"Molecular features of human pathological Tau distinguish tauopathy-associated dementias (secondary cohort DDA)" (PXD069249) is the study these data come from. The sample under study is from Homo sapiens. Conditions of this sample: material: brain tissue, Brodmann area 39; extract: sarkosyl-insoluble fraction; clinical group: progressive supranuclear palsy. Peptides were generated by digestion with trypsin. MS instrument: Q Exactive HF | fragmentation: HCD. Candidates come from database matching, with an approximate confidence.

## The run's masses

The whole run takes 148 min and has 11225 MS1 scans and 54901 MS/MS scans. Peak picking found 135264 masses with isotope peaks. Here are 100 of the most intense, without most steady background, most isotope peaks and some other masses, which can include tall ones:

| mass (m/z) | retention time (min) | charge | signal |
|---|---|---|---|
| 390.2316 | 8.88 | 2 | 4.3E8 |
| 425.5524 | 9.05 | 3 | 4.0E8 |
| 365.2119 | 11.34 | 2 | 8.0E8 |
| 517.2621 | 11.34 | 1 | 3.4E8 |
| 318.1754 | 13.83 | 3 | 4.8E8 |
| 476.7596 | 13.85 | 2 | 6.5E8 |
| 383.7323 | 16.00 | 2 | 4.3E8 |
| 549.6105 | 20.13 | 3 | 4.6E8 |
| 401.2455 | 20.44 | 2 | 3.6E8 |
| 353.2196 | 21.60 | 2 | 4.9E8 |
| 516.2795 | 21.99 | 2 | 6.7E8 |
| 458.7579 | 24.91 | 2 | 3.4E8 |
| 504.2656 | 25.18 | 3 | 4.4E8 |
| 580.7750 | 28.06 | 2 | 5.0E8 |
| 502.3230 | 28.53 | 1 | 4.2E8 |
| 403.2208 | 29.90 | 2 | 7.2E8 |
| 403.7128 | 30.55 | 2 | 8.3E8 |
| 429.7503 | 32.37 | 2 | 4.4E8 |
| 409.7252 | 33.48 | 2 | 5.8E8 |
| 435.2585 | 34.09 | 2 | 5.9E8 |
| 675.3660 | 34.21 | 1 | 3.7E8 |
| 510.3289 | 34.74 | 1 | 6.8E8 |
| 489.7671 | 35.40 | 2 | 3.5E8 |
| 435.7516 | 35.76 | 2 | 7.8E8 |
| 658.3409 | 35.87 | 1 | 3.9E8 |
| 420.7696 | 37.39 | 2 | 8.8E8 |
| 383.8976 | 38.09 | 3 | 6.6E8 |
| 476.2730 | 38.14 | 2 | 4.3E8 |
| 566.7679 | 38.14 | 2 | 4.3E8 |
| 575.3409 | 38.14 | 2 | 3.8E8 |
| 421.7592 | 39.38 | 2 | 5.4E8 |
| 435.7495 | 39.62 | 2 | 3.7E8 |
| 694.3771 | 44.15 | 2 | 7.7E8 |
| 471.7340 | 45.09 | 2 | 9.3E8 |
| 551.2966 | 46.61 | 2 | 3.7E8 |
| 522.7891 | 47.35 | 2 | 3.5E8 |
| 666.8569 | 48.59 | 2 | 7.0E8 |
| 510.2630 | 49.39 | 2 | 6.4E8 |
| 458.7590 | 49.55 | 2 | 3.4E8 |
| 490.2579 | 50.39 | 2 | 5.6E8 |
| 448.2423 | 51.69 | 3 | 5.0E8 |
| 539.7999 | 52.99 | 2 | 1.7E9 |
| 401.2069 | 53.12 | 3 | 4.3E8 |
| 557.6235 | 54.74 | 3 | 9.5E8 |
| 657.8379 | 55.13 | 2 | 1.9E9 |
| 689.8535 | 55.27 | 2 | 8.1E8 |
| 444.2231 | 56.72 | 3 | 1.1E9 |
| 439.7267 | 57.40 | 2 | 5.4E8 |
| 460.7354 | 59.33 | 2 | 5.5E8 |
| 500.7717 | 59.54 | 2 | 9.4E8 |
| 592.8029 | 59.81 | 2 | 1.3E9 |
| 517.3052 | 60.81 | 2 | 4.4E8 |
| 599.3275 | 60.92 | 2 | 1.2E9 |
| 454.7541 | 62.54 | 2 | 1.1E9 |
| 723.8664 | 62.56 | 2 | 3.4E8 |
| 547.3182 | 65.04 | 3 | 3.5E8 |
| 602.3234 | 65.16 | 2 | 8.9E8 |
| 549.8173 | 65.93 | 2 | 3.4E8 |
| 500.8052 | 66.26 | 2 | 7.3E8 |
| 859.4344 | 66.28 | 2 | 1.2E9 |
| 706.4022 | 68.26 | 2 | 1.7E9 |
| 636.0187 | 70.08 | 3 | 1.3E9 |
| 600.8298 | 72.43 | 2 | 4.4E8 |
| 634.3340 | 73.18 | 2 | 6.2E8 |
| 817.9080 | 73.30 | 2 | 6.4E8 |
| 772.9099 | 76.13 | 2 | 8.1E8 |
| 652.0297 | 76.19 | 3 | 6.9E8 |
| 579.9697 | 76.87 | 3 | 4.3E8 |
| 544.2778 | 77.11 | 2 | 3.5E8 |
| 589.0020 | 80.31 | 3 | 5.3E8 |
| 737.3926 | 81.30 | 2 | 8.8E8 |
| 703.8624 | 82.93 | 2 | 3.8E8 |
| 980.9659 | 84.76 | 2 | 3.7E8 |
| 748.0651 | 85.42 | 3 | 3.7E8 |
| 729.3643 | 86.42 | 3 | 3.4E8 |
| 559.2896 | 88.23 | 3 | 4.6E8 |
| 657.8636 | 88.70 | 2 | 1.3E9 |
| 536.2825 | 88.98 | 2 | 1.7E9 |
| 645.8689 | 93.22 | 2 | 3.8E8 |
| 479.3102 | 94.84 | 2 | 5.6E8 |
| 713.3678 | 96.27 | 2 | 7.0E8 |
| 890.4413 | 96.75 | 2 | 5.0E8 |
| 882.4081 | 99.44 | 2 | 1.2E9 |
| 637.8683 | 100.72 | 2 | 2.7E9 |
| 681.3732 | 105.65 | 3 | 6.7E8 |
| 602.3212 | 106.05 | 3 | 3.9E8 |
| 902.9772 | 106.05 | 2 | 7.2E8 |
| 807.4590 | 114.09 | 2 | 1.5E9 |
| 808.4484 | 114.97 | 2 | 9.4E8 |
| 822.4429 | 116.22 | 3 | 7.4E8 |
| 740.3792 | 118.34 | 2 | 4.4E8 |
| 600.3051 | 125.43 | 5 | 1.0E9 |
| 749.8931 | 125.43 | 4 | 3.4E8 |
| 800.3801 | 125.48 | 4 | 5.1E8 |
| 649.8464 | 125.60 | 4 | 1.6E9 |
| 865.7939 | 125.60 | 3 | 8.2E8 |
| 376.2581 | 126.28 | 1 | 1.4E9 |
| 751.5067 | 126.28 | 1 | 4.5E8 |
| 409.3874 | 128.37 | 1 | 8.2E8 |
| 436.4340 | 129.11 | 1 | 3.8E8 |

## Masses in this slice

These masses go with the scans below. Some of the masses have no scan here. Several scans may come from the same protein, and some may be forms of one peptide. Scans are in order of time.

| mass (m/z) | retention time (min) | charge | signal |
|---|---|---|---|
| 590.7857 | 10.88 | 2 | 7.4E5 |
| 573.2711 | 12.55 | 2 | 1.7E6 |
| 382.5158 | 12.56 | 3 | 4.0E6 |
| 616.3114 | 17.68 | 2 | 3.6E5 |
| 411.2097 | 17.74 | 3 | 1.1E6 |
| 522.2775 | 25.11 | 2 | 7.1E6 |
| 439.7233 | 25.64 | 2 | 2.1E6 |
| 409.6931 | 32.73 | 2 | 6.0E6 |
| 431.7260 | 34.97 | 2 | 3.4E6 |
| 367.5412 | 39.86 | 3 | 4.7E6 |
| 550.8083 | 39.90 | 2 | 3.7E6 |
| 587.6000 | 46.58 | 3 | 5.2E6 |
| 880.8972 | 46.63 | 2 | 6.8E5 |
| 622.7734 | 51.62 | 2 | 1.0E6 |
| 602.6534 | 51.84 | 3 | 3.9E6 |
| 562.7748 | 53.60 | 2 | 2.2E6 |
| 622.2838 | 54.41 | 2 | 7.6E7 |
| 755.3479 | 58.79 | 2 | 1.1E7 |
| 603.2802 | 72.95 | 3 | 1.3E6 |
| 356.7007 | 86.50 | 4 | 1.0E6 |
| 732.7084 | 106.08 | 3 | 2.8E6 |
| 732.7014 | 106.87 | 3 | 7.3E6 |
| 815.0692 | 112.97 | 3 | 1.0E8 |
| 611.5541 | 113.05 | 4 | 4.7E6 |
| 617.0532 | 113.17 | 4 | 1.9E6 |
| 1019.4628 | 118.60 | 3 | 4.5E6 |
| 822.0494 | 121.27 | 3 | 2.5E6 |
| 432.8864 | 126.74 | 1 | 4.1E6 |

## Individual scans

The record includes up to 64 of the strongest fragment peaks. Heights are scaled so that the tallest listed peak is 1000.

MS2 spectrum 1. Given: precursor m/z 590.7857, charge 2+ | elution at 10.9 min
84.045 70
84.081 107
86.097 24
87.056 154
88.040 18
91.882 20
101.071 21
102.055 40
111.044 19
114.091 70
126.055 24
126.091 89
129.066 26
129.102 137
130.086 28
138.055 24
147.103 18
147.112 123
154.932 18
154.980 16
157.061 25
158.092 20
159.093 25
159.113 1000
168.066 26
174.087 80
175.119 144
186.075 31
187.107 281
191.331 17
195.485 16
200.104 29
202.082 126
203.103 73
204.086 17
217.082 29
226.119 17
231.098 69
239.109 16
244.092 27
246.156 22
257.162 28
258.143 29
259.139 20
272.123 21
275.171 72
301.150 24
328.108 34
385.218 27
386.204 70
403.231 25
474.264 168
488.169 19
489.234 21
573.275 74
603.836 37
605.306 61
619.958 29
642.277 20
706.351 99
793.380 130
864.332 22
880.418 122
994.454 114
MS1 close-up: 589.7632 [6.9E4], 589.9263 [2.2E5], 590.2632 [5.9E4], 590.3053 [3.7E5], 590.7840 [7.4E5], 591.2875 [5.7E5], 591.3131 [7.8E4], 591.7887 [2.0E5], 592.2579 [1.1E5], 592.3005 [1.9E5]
Peak annotations:
147.112: y1 +K
275.171: y2 +Q
403.231: y3 +Q
474.264: y4 +A
605.306: y5 +M
706.351: y6 +T
793.380: y7 +S
880.418: y8 +S
994.454: y9 +N
187.107: b2 +SV
301.150: b3 +N
129.102: y1-H2O
130.086: y1-NH3
257.162: y2-H2O
258.143: y2-NH3
385.218: y3-H2O
386.204: y3-NH3
159.113: a2
174.087: int(NS-CO)
200.104: int(AQ)
202.082: int(NS)
84.045: Q-NH3 immonium
84.081: K-NH3 immonium
87.056: N immonium
101.071: Q immonium
ID: SVNSSTMAQQK
Probability correct: 0.99

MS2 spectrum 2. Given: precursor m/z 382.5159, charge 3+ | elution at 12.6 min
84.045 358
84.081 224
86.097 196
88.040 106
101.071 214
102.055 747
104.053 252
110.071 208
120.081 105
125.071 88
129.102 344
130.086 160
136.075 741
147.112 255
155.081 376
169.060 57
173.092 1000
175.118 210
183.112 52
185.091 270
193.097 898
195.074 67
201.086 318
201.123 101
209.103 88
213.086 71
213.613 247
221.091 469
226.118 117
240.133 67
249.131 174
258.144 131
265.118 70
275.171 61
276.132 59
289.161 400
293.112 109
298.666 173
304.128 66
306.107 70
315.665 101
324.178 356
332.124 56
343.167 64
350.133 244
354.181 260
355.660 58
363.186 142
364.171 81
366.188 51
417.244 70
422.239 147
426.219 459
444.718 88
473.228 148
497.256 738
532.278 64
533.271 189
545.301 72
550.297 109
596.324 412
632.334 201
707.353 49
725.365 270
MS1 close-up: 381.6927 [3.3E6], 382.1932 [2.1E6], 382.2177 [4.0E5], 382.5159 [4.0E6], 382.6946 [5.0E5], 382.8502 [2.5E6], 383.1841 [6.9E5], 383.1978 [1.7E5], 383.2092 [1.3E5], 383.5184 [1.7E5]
Peak annotations:
175.118: y1 +R
289.161: y3 +GG
426.219: y4 +H
213.613: y4++
497.256: y5 +A
249.131: y5++
596.324: y6 +V
298.666: y6++
725.365: y7 +E
363.186: y7++
444.718: y8++ +Y
473.228: y9++ +G
201.086: b2 +AE
707.353: y7-H2O
354.181: y7-H2O++
173.092: a2
193.097: int(GY-CO)
209.103: int(AH)
221.091: int(GY)
265.118: int(YE-CO)
293.112: int(YE)
332.124: int(EGY-H2O)
350.133: int(EGY)
84.045: E-H2O immonium
102.055: E immonium
110.071: H immonium
136.075: Y immonium
ID: AEGYEVAHGGR
Probability correct: 0.99

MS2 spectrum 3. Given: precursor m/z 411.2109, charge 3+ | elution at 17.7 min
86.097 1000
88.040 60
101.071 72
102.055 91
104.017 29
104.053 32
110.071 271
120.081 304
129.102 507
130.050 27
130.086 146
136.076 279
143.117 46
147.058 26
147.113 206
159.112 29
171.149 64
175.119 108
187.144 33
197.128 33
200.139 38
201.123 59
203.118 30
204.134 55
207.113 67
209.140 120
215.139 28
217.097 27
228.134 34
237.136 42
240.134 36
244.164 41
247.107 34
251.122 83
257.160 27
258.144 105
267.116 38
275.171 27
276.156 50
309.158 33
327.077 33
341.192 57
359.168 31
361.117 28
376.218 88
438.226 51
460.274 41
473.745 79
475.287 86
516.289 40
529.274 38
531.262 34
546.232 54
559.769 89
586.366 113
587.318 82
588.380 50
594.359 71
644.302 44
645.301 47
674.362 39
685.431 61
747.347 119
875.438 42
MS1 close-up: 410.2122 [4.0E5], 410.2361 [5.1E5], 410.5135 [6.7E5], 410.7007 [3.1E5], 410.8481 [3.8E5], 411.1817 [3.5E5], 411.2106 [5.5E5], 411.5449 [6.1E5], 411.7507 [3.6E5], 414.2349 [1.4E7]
Peak annotations:
147.113: y1 +K
276.156: y2 +E
460.274: y4 +AL
747.347: y7 +GDD
875.438: y8 +K
438.226: y8++
473.745: y9++ +A
531.262: y10++ +N(deam)
559.769: y11++ +G
129.102: y1-H2O
130.086: y1-NH3
143.117: a2
258.144: a3
257.160: int(AKG)
86.097: L/I immonium
88.040: D immonium
102.055: E immonium
ID: IGN(deam)AKGDDALEK
Probability correct: 0.98

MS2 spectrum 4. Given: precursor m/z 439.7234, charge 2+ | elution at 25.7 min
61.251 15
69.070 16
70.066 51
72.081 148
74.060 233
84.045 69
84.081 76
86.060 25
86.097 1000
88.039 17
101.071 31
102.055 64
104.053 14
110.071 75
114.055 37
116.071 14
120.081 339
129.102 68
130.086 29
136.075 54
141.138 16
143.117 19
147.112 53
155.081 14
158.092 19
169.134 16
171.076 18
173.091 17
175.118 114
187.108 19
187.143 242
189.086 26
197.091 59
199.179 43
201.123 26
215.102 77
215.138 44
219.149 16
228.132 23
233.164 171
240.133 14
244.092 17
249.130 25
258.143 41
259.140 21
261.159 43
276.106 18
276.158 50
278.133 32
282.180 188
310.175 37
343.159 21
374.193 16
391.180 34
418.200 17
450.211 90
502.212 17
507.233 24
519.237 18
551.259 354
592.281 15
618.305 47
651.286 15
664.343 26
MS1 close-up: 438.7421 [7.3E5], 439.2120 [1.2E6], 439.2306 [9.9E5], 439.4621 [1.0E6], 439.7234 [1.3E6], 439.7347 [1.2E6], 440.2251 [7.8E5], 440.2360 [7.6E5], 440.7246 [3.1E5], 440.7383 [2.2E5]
Peak annotations:
175.118: y1 +R
278.133: y2 +C
450.211: y4 +TA
201.123: b2 +SL
158.092: y1-NH3
282.180: b3-H2O
72.081: V immonium
74.060: T immonium
84.045: E-H2O immonium
86.097: L/I immonium
102.055: E immonium
ID: SLVETACR
Probability correct: 0.55

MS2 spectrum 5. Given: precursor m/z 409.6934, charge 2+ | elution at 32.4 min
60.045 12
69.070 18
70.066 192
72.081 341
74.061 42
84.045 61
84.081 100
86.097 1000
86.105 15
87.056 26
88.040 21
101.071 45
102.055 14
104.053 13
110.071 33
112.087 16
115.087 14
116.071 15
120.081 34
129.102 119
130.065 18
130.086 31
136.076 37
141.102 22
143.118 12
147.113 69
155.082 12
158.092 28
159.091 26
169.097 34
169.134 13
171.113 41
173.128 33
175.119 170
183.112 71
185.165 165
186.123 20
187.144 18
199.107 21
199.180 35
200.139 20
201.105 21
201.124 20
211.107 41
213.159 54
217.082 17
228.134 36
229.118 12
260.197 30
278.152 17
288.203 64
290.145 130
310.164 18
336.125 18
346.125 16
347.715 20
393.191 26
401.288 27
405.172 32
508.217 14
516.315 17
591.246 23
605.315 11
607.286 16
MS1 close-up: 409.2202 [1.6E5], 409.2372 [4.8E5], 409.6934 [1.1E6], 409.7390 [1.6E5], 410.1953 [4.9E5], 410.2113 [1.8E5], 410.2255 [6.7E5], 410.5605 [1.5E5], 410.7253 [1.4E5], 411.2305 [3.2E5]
Peak annotations: no ion series assigned
ID: no peptide assigned

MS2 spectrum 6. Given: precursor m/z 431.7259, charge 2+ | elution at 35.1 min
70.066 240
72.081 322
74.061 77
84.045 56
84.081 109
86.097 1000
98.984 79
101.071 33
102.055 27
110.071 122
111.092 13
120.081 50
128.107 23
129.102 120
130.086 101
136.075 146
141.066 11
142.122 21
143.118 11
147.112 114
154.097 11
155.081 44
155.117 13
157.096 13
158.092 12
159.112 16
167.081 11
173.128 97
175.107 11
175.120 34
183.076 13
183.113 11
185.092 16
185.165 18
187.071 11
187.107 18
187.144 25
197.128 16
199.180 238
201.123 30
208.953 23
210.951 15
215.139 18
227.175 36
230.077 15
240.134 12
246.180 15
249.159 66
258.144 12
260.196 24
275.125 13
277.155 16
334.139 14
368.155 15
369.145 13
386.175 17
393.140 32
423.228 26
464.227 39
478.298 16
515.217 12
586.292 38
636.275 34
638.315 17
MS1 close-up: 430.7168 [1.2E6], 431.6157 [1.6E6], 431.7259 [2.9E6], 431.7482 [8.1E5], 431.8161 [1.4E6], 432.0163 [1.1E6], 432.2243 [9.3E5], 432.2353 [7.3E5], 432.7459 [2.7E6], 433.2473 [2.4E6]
Peak annotations:
175.120: y1 +R
464.227: y4 +VSC
636.275: y6 +GD
227.175: b2 +LL
158.092: y1-NH3
199.180: a2
159.112: int(VS-CO)
187.107: int(VS)
72.081: V immonium
86.097: L/I immonium
ID: LLGDVSCR
Probability correct: 0.70

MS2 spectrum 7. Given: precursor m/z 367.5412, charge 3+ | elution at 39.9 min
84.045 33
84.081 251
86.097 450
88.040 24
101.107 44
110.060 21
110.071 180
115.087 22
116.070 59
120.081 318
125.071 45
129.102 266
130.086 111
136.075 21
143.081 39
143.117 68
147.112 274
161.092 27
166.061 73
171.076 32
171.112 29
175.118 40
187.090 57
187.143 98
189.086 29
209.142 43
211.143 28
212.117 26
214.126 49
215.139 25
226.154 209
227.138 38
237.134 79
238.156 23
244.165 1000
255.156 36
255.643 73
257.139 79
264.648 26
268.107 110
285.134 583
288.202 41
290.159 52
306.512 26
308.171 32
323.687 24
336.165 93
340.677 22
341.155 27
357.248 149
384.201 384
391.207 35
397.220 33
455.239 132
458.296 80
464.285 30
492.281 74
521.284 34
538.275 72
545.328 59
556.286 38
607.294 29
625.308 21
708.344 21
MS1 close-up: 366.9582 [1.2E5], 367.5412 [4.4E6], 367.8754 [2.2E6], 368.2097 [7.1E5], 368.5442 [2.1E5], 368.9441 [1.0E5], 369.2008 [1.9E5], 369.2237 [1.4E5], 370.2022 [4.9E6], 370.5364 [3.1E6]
Peak annotations:
147.112: y1 +K
244.165: y2 +P
357.248: y3 +L
458.296: y4 +T
545.328: y5 +S
285.134: b2 +FH
384.201: b3 +V
455.239: b4 +A
556.286: b5 +T
129.102: y1-H2O
130.086: y1-NH3
226.154: y2-H2O
227.138: y2-NH3
538.275: b5-H2O
625.308: b6-H2O
257.139: a2
143.117: int(VA-CO)
161.092: int(TS-CO)
171.076: int(TS-H2O)
171.112: int(VA)
187.143: int(TL-CO)
189.086: int(TS)
211.143: int(LP)
215.139: int(TL)
237.134: int(HV)
308.171: int(HVA)
84.081: K-NH3 immonium
86.097: L/I immonium
101.107: K immonium
110.071: H immonium
120.081: F immonium
ID: FHVATSTLPK
Probability correct: 0.99

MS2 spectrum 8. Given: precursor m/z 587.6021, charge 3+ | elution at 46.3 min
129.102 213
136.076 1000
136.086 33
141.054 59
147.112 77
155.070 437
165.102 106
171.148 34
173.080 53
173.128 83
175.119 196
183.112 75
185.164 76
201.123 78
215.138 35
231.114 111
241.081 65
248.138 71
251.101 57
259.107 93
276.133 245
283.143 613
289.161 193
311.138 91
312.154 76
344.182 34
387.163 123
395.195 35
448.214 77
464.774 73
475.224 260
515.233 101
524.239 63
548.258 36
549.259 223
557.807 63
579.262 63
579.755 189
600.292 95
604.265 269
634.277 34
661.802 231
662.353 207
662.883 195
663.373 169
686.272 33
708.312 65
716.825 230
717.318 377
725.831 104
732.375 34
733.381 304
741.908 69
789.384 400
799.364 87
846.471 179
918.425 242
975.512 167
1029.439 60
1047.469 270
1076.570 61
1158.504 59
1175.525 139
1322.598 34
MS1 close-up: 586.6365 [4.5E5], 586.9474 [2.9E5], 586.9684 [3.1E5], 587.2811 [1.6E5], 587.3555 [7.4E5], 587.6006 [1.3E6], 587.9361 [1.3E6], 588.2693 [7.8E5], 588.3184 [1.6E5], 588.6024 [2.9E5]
Peak annotations:
175.119: y1 +R
289.161: y2 +N
475.224: y4 +GE
604.265: y5 +E
789.384: y7 +GK
395.195: y7++
918.425: y8 +E
1047.469: y9 +E
524.239: y9++
1175.525: y10 +Q
1322.598: y11 +F
661.802: y11++
725.831: y12++ +Q
799.364: y13++ +F
311.138: b2 +YF
1029.439: b8
579.262: b9++ +K
515.233: y9-H2O++
1158.504: y10-NH3
579.755: y10-NH3++
716.825: y12-H2O++
717.318: y12-NH3++
283.143: a2
248.138: int(FQ-CO)
276.133: int(FQ)
136.076: Y immonium
ID: YFQFQEEGKEGENR
Probability correct: 0.99

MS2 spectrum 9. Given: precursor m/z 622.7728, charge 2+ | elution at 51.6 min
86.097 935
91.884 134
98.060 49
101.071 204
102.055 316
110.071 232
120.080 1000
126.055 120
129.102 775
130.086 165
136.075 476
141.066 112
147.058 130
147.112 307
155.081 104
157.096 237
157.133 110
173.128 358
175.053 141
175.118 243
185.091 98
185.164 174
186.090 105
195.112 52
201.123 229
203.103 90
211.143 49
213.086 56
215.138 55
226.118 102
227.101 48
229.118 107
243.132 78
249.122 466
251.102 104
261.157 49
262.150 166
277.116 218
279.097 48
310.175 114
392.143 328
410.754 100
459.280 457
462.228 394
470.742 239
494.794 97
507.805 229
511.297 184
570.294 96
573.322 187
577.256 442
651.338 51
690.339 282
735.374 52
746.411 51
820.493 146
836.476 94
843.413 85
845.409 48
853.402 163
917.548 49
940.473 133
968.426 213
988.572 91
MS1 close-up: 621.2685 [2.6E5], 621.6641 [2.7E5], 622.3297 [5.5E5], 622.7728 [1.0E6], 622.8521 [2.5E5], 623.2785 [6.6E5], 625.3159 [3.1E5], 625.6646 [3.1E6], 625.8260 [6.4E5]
Peak annotations:
175.118: y1 +R
262.150: y2 +S
462.228: y4 +AE
577.256: y5 +N(deam)
690.339: y6 +L
853.402: y7 +Y
968.426: y8 +D
277.116: b2 +FE
392.143: b3 +D
249.122: a2
201.123: int(LN(deam)-CO)
229.118: int(LN(deam))
251.102: int(DY-CO)
279.097: int(DY)
86.097: L/I immonium
102.055: E immonium
120.080: F immonium
136.075: Y immonium
ID: FEDYLN(deam)AESR
Probability correct: 0.99

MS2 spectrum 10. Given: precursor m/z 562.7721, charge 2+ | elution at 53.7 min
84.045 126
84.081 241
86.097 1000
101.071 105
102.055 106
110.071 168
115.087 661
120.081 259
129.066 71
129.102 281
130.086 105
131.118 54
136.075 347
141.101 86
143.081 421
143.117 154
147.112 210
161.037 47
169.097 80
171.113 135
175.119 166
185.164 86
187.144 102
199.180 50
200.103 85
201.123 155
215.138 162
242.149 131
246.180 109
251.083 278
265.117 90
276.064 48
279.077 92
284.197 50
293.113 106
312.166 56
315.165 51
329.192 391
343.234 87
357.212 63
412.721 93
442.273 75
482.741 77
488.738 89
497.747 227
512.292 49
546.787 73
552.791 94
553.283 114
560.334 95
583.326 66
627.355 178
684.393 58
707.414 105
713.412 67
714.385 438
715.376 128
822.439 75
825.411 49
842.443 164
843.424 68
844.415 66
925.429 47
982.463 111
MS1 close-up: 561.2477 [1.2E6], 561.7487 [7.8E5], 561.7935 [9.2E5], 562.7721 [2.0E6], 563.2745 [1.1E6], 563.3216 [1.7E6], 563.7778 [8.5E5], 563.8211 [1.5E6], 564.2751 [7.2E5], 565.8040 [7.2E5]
Peak annotations:
147.112: y1 +K
246.180: y2 +V
560.334: y5 +TNV
707.414: y6 +F
822.439: y7 +D
982.463: y9 +GC
143.081: b2 +AA
200.103: b3 +G
129.102: y1-H2O
130.086: y1-NH3
115.087: a2
276.064: int(GCD)
315.165: int(TNV)
84.081: K-NH3 immonium
120.081: F immonium
ID: AAGCDFTNVVK
Probability correct: 0.99

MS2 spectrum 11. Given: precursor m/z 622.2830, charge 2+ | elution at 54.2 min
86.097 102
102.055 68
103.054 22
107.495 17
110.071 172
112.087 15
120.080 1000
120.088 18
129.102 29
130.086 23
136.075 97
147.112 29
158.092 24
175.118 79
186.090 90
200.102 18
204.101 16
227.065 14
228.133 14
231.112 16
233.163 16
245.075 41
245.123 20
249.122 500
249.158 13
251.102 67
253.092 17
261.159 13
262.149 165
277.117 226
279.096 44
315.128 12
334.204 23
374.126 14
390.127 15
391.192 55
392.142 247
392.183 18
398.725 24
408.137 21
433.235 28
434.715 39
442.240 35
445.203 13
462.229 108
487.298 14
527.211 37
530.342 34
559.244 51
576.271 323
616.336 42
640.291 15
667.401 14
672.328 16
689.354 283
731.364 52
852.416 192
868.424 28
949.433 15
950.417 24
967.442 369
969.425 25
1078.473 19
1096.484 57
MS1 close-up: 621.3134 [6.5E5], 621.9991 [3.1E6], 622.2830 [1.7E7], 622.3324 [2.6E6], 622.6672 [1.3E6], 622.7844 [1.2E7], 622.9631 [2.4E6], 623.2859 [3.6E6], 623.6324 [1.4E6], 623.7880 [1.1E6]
Against scan 9, the neutral mass is about 0.98 Da lighter. The peaks in common include scan 9's b2, b3, y1, y2 and y4. Shifted by that mass: scan 9's y5 to 576.271, y6 to 689.354, y7 to 852.416, y8 to 967.442.
Peak annotations:
175.118: y1 +R
262.149: y2 +S
391.192: y3 +E
462.229: y4 +A
576.271: y5 +N
689.354: y6 +L
852.416: y7 +Y
967.442: y8 +D
1096.484: y9 +E
277.117: b2 +FE
392.142: b3 +D
158.092: y1-NH3
245.123: y2-NH3
445.203: y4-NH3
559.244: y5-NH3
672.328: y6-NH3
949.433: y8-H2O
950.417: y8-NH3
1078.473: y9-H2O
249.122: a2
227.065: int(ED-H2O)
228.133: int(LN)
245.075: int(ED)
251.102: int(DY-CO)
279.096: int(DY)
315.128: int(NAE)
390.127: int(EDY-H2O)
392.183: int(DYL)
408.137: int(EDY)
86.097: L/I immonium
102.055: E immonium
112.087: R-NH3 immonium
120.080: F immonium
136.075: Y immonium
ID: FEDYLNAESR
Probability correct: 0.99

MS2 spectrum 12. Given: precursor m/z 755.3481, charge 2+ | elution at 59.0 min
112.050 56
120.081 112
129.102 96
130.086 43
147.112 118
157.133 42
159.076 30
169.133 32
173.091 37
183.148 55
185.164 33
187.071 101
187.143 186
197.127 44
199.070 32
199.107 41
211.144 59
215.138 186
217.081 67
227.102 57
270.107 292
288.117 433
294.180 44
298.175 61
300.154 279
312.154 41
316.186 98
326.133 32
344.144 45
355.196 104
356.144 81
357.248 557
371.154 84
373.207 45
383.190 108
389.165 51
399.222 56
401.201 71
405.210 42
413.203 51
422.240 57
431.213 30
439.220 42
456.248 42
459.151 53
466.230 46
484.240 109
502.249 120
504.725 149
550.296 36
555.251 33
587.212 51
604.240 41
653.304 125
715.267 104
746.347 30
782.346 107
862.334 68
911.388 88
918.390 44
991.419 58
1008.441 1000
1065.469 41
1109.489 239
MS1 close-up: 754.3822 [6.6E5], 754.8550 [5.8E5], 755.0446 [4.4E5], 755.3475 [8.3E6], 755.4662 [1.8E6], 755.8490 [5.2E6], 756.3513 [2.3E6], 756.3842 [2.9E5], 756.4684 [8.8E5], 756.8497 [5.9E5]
Peak annotations:
147.112: y1 +K
294.180: y2 +F
422.240: y3 +Q
550.296: y4 +Q
653.304: y5 +C
782.346: y6 +E
911.388: y7 +E
1008.441: y8 +P
504.725: y8++
1109.489: y9 +T
555.251: y9++
187.071: b2 +AD
288.117: b3 +T
401.201: b4 +L
502.249: b5 +T
129.102: y1-H2O
130.086: y1-NH3
405.210: y3-NH3
991.419: y8-NH3
270.107: b3-H2O
383.190: b4-H2O
484.240: b5-H2O
159.076: a2
373.207: a4
746.347: precursor-H2O++
187.143: int(TL-CO)
197.127: int(TL-H2O)
199.070: int(DT-H2O)
199.107: int(TP)
215.138: int(TL)
217.081: int(DT)
227.102: int(PE)
298.175: int(TLT-H2O)
316.186: int(TLT)
356.144: int(PEE)
431.213: int(DTLT)
459.151: int(PEEC)
587.212: int(PEECQ)
715.267: int(PEECQQ)
120.081: F immonium
ID: ADTLTPEECQQFK
Probability correct: 0.99

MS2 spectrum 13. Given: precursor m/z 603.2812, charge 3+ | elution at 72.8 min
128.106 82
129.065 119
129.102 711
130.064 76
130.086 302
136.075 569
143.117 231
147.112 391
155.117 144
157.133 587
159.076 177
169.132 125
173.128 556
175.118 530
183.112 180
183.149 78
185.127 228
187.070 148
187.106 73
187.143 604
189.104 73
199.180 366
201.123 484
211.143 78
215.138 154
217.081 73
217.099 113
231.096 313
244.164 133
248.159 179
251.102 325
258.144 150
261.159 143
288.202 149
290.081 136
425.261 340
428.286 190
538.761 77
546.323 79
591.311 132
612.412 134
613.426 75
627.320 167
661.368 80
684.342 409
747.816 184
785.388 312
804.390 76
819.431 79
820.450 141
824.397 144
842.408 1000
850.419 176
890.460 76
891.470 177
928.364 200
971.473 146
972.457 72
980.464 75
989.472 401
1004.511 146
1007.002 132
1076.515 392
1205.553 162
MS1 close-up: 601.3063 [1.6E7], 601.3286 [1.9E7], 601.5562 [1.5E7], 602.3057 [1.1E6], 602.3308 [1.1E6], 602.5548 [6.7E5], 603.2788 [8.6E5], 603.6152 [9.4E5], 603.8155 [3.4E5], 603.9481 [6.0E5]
Peak annotations:
175.118: y1 +R
288.202: y2 +I
425.261: y3 +H
627.320: y5 +SD
684.342: y6 +G
785.388: y7 +T
842.408: y8 +G
989.472: y9 +F
1076.515: y10 +S
538.761: y10++
1205.553: y11 +E
747.816: y14++ +CGE
201.123: b2 +LS
824.397: y8-H2O
971.473: y9-H2O
972.457: y9-NH3
183.112: b2-H2O
173.128: a2
290.081: int(CGE)
ID: LSLCGEESFGTGSDHIR
Probability correct: 0.99

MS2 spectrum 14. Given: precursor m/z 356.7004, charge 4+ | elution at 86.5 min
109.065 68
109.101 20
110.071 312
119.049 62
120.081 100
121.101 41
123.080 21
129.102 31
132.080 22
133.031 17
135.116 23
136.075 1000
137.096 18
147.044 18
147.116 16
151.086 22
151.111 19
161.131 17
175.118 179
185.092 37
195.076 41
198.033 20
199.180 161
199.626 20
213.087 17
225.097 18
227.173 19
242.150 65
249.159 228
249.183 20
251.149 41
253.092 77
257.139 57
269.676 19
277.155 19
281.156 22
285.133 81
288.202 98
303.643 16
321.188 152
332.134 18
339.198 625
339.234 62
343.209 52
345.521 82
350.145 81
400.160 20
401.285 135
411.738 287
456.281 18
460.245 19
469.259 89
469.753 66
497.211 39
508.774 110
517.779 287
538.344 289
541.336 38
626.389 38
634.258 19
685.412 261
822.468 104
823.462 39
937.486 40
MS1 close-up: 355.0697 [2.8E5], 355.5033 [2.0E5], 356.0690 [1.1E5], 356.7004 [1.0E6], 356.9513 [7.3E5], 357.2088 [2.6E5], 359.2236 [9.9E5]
Peak annotations:
175.118: y1 +R
288.202: y2 +L
401.285: y3 +L
538.344: y4 +H
269.676: y4++
685.412: y5 +F
343.209: y5++
822.468: y6 +H
411.738: y6++
517.779: y8++ +PD
345.521: y8+++
227.173: b2 +LL
460.245: y7-H2O++
508.774: y8-H2O++
199.180: a2
185.092: int(PD-CO)
213.087: int(PD)
225.097: int(DH-CO)
249.159: int(LY-CO)
251.149: int(HL)
253.092: int(DH)
257.139: int(HF-CO)
277.155: int(LY)
285.133: int(HF)
350.145: int(PDH)
400.160: int(DHF)
497.211: int(PDHF)
110.071: H immonium
120.081: F immonium
136.075: Y immonium
ID: LLYPDHFHLLR
Probability correct: 0.99

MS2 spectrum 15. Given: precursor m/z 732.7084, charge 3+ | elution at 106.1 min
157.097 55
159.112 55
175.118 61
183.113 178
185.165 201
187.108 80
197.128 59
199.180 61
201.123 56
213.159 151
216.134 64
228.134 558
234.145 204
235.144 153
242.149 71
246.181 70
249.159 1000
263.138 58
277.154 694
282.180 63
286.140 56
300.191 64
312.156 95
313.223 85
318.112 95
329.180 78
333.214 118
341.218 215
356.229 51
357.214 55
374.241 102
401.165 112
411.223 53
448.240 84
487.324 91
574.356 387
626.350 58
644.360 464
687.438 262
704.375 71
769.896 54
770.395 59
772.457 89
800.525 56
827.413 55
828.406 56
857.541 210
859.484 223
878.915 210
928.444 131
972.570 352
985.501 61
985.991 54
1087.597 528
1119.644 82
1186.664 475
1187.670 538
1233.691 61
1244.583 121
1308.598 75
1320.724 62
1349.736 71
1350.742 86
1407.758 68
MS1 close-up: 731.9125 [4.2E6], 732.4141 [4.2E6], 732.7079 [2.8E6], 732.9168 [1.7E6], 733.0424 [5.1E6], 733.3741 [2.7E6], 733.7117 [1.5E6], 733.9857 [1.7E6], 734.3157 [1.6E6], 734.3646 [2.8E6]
Peak annotations:
234.145: y2 +SK
333.214: y3 +V
448.240: y4 +D
644.360: y6 +PV
772.457: y7 +K
859.484: y8 +S
972.570: y9 +L
1119.644: y10 +F
1233.691: y11 +N
1320.724: y12 +S
1407.758: y13 +S
704.375: y13++
769.896: y14++ +M
827.413: y15++ +D
878.915: y16++ +C
928.444: y17++ +V
228.134: b3 +GAV
341.218: b4 +L
216.134: y2-H2O
626.350: y6-H2O
313.223: a4
312.156: int(PVD)
318.112: int(VCD)
411.223: int(PVDV)
770.395: y14++ M+1
ID: GAVLVCDMSSNFLSKPVDVSK
Probability correct: 0.99

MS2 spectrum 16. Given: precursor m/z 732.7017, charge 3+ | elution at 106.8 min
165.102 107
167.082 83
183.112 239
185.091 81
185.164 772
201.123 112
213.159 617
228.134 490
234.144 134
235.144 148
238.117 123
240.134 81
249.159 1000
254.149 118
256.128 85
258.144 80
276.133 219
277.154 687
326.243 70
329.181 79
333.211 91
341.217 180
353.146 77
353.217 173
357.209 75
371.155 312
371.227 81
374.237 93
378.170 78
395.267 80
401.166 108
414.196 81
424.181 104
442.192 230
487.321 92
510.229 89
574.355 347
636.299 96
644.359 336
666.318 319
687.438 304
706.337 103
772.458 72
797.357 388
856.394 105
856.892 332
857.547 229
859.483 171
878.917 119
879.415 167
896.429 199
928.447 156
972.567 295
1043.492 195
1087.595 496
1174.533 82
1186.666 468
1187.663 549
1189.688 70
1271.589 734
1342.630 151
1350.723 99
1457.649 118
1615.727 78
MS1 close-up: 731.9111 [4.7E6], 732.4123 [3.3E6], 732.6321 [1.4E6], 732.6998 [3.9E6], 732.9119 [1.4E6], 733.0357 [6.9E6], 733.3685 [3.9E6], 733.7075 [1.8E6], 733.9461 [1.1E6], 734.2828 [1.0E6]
The same precursor as scan 15. Recurring here: scan 15's y2, y3, y6, y7, y8, y9, y16++ and y17++.
Peak annotations:
234.144: y2 +SK
333.211: y3 +V
644.359: y6 +PVD
772.458: y7 +K
859.483: y8 +S
972.567: y9 +L
878.917: y16++
928.447: y17++ +V
228.134: b3 +GAV
341.217: b4 +L
879.415: y16++ M+1
ID: GAVLVCDMSSNFLSKPVDVSK
Probability correct: 0.90

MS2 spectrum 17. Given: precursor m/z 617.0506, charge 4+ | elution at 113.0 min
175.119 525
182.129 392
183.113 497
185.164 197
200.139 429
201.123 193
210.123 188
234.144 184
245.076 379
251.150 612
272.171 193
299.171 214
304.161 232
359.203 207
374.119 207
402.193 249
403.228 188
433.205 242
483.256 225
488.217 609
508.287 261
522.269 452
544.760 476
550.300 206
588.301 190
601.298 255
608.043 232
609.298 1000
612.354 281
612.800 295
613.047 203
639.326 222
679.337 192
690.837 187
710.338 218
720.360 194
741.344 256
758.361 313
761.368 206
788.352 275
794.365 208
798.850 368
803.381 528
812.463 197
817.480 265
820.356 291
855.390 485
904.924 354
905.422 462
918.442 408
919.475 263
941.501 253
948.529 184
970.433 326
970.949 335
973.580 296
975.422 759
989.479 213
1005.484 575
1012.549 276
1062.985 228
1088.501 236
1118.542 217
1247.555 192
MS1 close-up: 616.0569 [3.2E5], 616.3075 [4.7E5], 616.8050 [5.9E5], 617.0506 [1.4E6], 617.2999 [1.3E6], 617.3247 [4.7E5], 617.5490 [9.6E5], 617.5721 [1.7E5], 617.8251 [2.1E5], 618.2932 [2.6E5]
Peak annotations:
175.119: y1 +R
272.171: y2 +P
359.203: y3 +S
522.269: y4 +Y
609.298: y5 +S
803.381: y7 +GH
402.193: y7++
975.422: y9 +GD
488.217: y9++
1088.501: y10 +L
544.760: y10++
601.298: y11++ +L
741.344: y13++ +E(na)E
798.850: y14++ +D
855.390: y15++ +I
904.924: y16++ +V
970.433: y17++ +M
1062.985: y19++ +GQ
210.123: b2-H2O
508.287: b5-H2O
639.326: b6-H2O
1247.555: b11-NH3
200.139: a2
612.800: precursor-NH3++++
299.171: int(LGQ)
613.047: precursor-NH3++++ M+1
905.422: y16++ M+1
ID: QVLGQMVIDEELLGDGHSYSPR, carrying a sodium ion in place of a proton (+21.982 Da) at an undetermined site
Probability correct: 0.90

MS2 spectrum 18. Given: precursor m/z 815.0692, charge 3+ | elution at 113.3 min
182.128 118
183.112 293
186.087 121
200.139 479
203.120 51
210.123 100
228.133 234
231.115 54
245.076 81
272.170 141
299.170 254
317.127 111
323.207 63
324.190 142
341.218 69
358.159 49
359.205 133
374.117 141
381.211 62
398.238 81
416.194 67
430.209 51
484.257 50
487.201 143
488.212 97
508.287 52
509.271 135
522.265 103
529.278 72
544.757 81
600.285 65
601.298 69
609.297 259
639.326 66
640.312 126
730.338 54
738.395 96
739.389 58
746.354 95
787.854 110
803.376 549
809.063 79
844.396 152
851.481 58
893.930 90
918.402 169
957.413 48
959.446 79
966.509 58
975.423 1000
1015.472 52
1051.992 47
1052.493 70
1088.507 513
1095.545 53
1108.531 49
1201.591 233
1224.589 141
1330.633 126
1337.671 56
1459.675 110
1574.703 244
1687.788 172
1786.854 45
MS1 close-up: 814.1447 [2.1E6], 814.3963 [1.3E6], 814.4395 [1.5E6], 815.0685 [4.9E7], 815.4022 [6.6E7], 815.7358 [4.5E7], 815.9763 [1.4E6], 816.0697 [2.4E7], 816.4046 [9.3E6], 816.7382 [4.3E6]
Relative to scan 17, the neutral mass is about 21.99 Da lighter. The peaks in common include scan 17's y4, y5, y7, y9, y9++, y10, y10++ and y11++. Shifted by that mass, divided by the ion's charge: scan 17's y13++ to 730.338, y14++ to 787.854, y15++ to 844.396, y16++ to 893.930, y17++ to 959.446.
Peak annotations:
272.170: y2 +PR
359.205: y3 +S
522.265: y4 +Y
609.297: y5 +S
746.354: y6 +H
803.376: y7 +G
918.402: y8 +D
975.423: y9 +G
488.212: y9++
1088.507: y10 +L
544.757: y10++
1201.591: y11 +L
601.298: y11++
1330.633: y12 +E
1459.675: y13 +E
730.338: y13++
1574.703: y14 +D
787.854: y14++
1687.788: y15 +I
844.396: y15++
1786.854: y16 +V
893.930: y16++
959.446: y17++ +M
1051.992: y19++ +GQ
1108.531: y20++ +L
228.133: b2 +QV
341.218: b3 +L
398.238: b4 +G
957.413: y9-H2O
210.123: b2-H2O
323.207: b3-H2O
324.190: b3-NH3
381.211: b4-NH3
508.287: b5-H2O
509.271: b5-NH3
639.326: b6-H2O
640.312: b6-NH3
738.395: b7-H2O
851.481: b8-H2O
966.509: b9-H2O
1095.545: b10-H2O
1224.589: b11-H2O
1337.671: b12-H2O
200.139: a2
809.063: precursor-H2O+++
186.087: int(GQ)
203.120: int(MV-CO)
231.115: int(MV)
245.076: int(DE)
299.170: int(LGQ)
317.127: int(GQM)
358.159: int(IDE)
374.117: int(DEE)
416.194: int(GQMV)
430.209: int(LGQM)
487.201: int(IDEE)
1052.493: y19++ M+1
ID: QVLGQMVIDEELLGDGHSYSPR
Probability correct: 0.99

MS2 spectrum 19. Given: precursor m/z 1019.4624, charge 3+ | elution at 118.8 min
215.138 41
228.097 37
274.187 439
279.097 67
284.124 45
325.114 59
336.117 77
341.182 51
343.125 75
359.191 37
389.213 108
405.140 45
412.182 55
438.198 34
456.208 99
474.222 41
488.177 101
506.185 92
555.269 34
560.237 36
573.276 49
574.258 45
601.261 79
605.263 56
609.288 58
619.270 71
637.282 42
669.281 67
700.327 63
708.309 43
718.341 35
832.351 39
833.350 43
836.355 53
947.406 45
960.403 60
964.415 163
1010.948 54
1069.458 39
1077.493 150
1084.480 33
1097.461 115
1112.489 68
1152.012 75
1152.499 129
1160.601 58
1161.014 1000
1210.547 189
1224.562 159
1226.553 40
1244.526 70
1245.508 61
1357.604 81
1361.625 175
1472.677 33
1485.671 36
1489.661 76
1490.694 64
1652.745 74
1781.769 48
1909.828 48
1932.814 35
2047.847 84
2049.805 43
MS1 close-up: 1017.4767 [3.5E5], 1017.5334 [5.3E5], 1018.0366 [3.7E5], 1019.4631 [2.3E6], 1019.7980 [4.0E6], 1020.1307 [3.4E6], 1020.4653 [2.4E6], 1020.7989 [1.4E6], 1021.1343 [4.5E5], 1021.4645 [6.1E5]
Peak annotations:
274.187: y2 +VR
389.213: y3 +D
836.355: y7
964.415: y8 +Q
1077.493: y9 +I
1224.562: y10 +F
1361.625: y11 +H
1652.745: y13 +YQ
1781.769: y14 +E
1909.828: y16 +GA
1112.489: y19++ +GEQ
1161.014: y20++ +P
1210.547: y21++ +V
279.097: b2 +YD
336.117: b3 +G
637.282: b6 +STI
1226.553: b22++
1010.948: y17-NH3++
1152.012: y20-H2O++
1152.499: y20-NH3++
405.140: b4-H2O
506.185: b5-H2O
619.270: b6-H2O
718.341: b7-H2O
609.288: a6
215.138: int(TI)
284.124: int(PGE)
359.191: int(GSTI)
412.182: int(PGEQ)
ID: YDGSTIVPGEQGAEYQHFIQQCTDDVR
Probability correct: 0.99

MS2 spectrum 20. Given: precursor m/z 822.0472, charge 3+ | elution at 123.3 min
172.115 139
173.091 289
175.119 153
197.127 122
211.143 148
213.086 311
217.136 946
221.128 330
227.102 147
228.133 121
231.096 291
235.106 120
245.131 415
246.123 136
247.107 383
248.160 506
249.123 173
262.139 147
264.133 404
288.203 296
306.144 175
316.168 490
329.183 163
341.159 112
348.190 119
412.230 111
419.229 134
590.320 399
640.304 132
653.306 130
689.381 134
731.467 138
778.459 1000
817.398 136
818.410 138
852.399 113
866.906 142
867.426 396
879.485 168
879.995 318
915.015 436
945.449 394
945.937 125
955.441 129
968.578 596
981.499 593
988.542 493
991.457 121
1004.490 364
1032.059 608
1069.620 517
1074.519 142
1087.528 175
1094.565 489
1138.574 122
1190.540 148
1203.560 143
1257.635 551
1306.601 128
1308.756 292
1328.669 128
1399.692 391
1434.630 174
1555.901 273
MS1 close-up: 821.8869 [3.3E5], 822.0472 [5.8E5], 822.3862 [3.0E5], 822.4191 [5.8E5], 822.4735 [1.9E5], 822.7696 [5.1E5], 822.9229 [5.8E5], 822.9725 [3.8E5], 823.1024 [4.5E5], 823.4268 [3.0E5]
Peak annotations:
175.119: y1 +R
288.203: y2 +L
867.426: y7
1004.490: y8 +H
1190.540: y10 +GE
653.306: y11++ +N(deam)
1434.630: y12 +E
945.449: y17++
264.133: a2
ID: QYPWGVAEVEN(deam)GEHCDFTILR
Probability correct: 0.65

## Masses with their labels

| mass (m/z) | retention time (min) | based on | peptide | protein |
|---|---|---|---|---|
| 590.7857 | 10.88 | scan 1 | SVNSSTMAQQK | a variant or close relative of SEPTIN7 |
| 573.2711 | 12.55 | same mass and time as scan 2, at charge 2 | AEGYEVAHGGR | PPP5C |
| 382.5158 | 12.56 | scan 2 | AEGYEVAHGGR | PPP5C |
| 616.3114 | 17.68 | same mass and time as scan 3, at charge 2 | IGN(deam)AKGDDALEK | PSAT1 |
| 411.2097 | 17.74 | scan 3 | IGN(deam)AKGDDALEK | PSAT1 |
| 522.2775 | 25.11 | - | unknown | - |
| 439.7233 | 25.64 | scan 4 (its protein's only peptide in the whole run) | SLVETACR (uncertain) | AKR1E2, if the peptide is right (rests on one peptide) |
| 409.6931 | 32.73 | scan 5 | unknown | - |
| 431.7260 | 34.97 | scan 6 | LLGDVSCR (uncertain) | GPR37L1, if the peptide is right |
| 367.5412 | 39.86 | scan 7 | FHVATSTLPK | GPR37L1 |
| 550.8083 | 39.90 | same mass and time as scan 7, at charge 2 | FHVATSTLPK | GPR37L1 |
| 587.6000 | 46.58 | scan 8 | YFQFQEEGKEGENR | ARPC2 |
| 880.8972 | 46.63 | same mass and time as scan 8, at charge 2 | YFQFQEEGKEGENR | ARPC2 |
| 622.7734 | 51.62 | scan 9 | FEDYLN(deam)AESR | SEPTIN7 |
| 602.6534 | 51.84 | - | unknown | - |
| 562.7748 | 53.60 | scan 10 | AAGCDFTNVVK | RIDA |
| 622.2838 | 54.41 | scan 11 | FEDYLNAESR | SEPTIN7 |
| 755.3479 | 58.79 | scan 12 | ADTLTPEECQQFK | SEPTIN7 |
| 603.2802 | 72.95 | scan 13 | LSLCGEESFGTGSDHIR | PGM1 |
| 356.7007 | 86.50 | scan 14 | LLYPDHFHLLR | PPP5C |
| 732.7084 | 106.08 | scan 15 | GAVLVCDMSSNFLSKPVDVSK | PSAT1 |
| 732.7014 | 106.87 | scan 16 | GAVLVCDMSSNFLSKPVDVSK | PSAT1 |
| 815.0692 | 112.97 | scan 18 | QVLGQMVIDEELLGDGHSYSPR | PSMB4 |
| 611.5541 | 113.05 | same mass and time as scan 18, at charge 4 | QVLGQMVIDEELLGDGHSYSPR | PSMB4 |
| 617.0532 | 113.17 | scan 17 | QVLGQMVIDEELLGDGHSYSPR, carrying a sodium ion in place of a proton (+21.982 Da) at an undetermined site | PSMB4 |
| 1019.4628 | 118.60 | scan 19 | YDGSTIVPGEQGAEYQHFIQQCTDDVR | COTL1 |
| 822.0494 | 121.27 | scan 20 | QYPWGVAEVEN(deam)GEHCDFTILR (uncertain) | SEPTIN7, if the peptide is right |
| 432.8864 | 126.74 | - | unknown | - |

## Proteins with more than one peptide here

- Scans 1, 9, 11 and 12: 3 peptides of Septin-7 (SEPTIN7, Q16181) or of its close relatives. Scan 20 may belong here too.
- Scans 2 and 14: 2 peptides of Serine/threonine-protein phosphatase 5 (PPP5C, P53041). These scans cover residues 291-301 and 431-441 of its 499 residues.
- Scans 3, 15 and 16: 2 peptides of Phosphoserine aminotransferase (PSAT1, Q9Y617). These scans cover residues 170-190 and 307-318 of its 370 residues.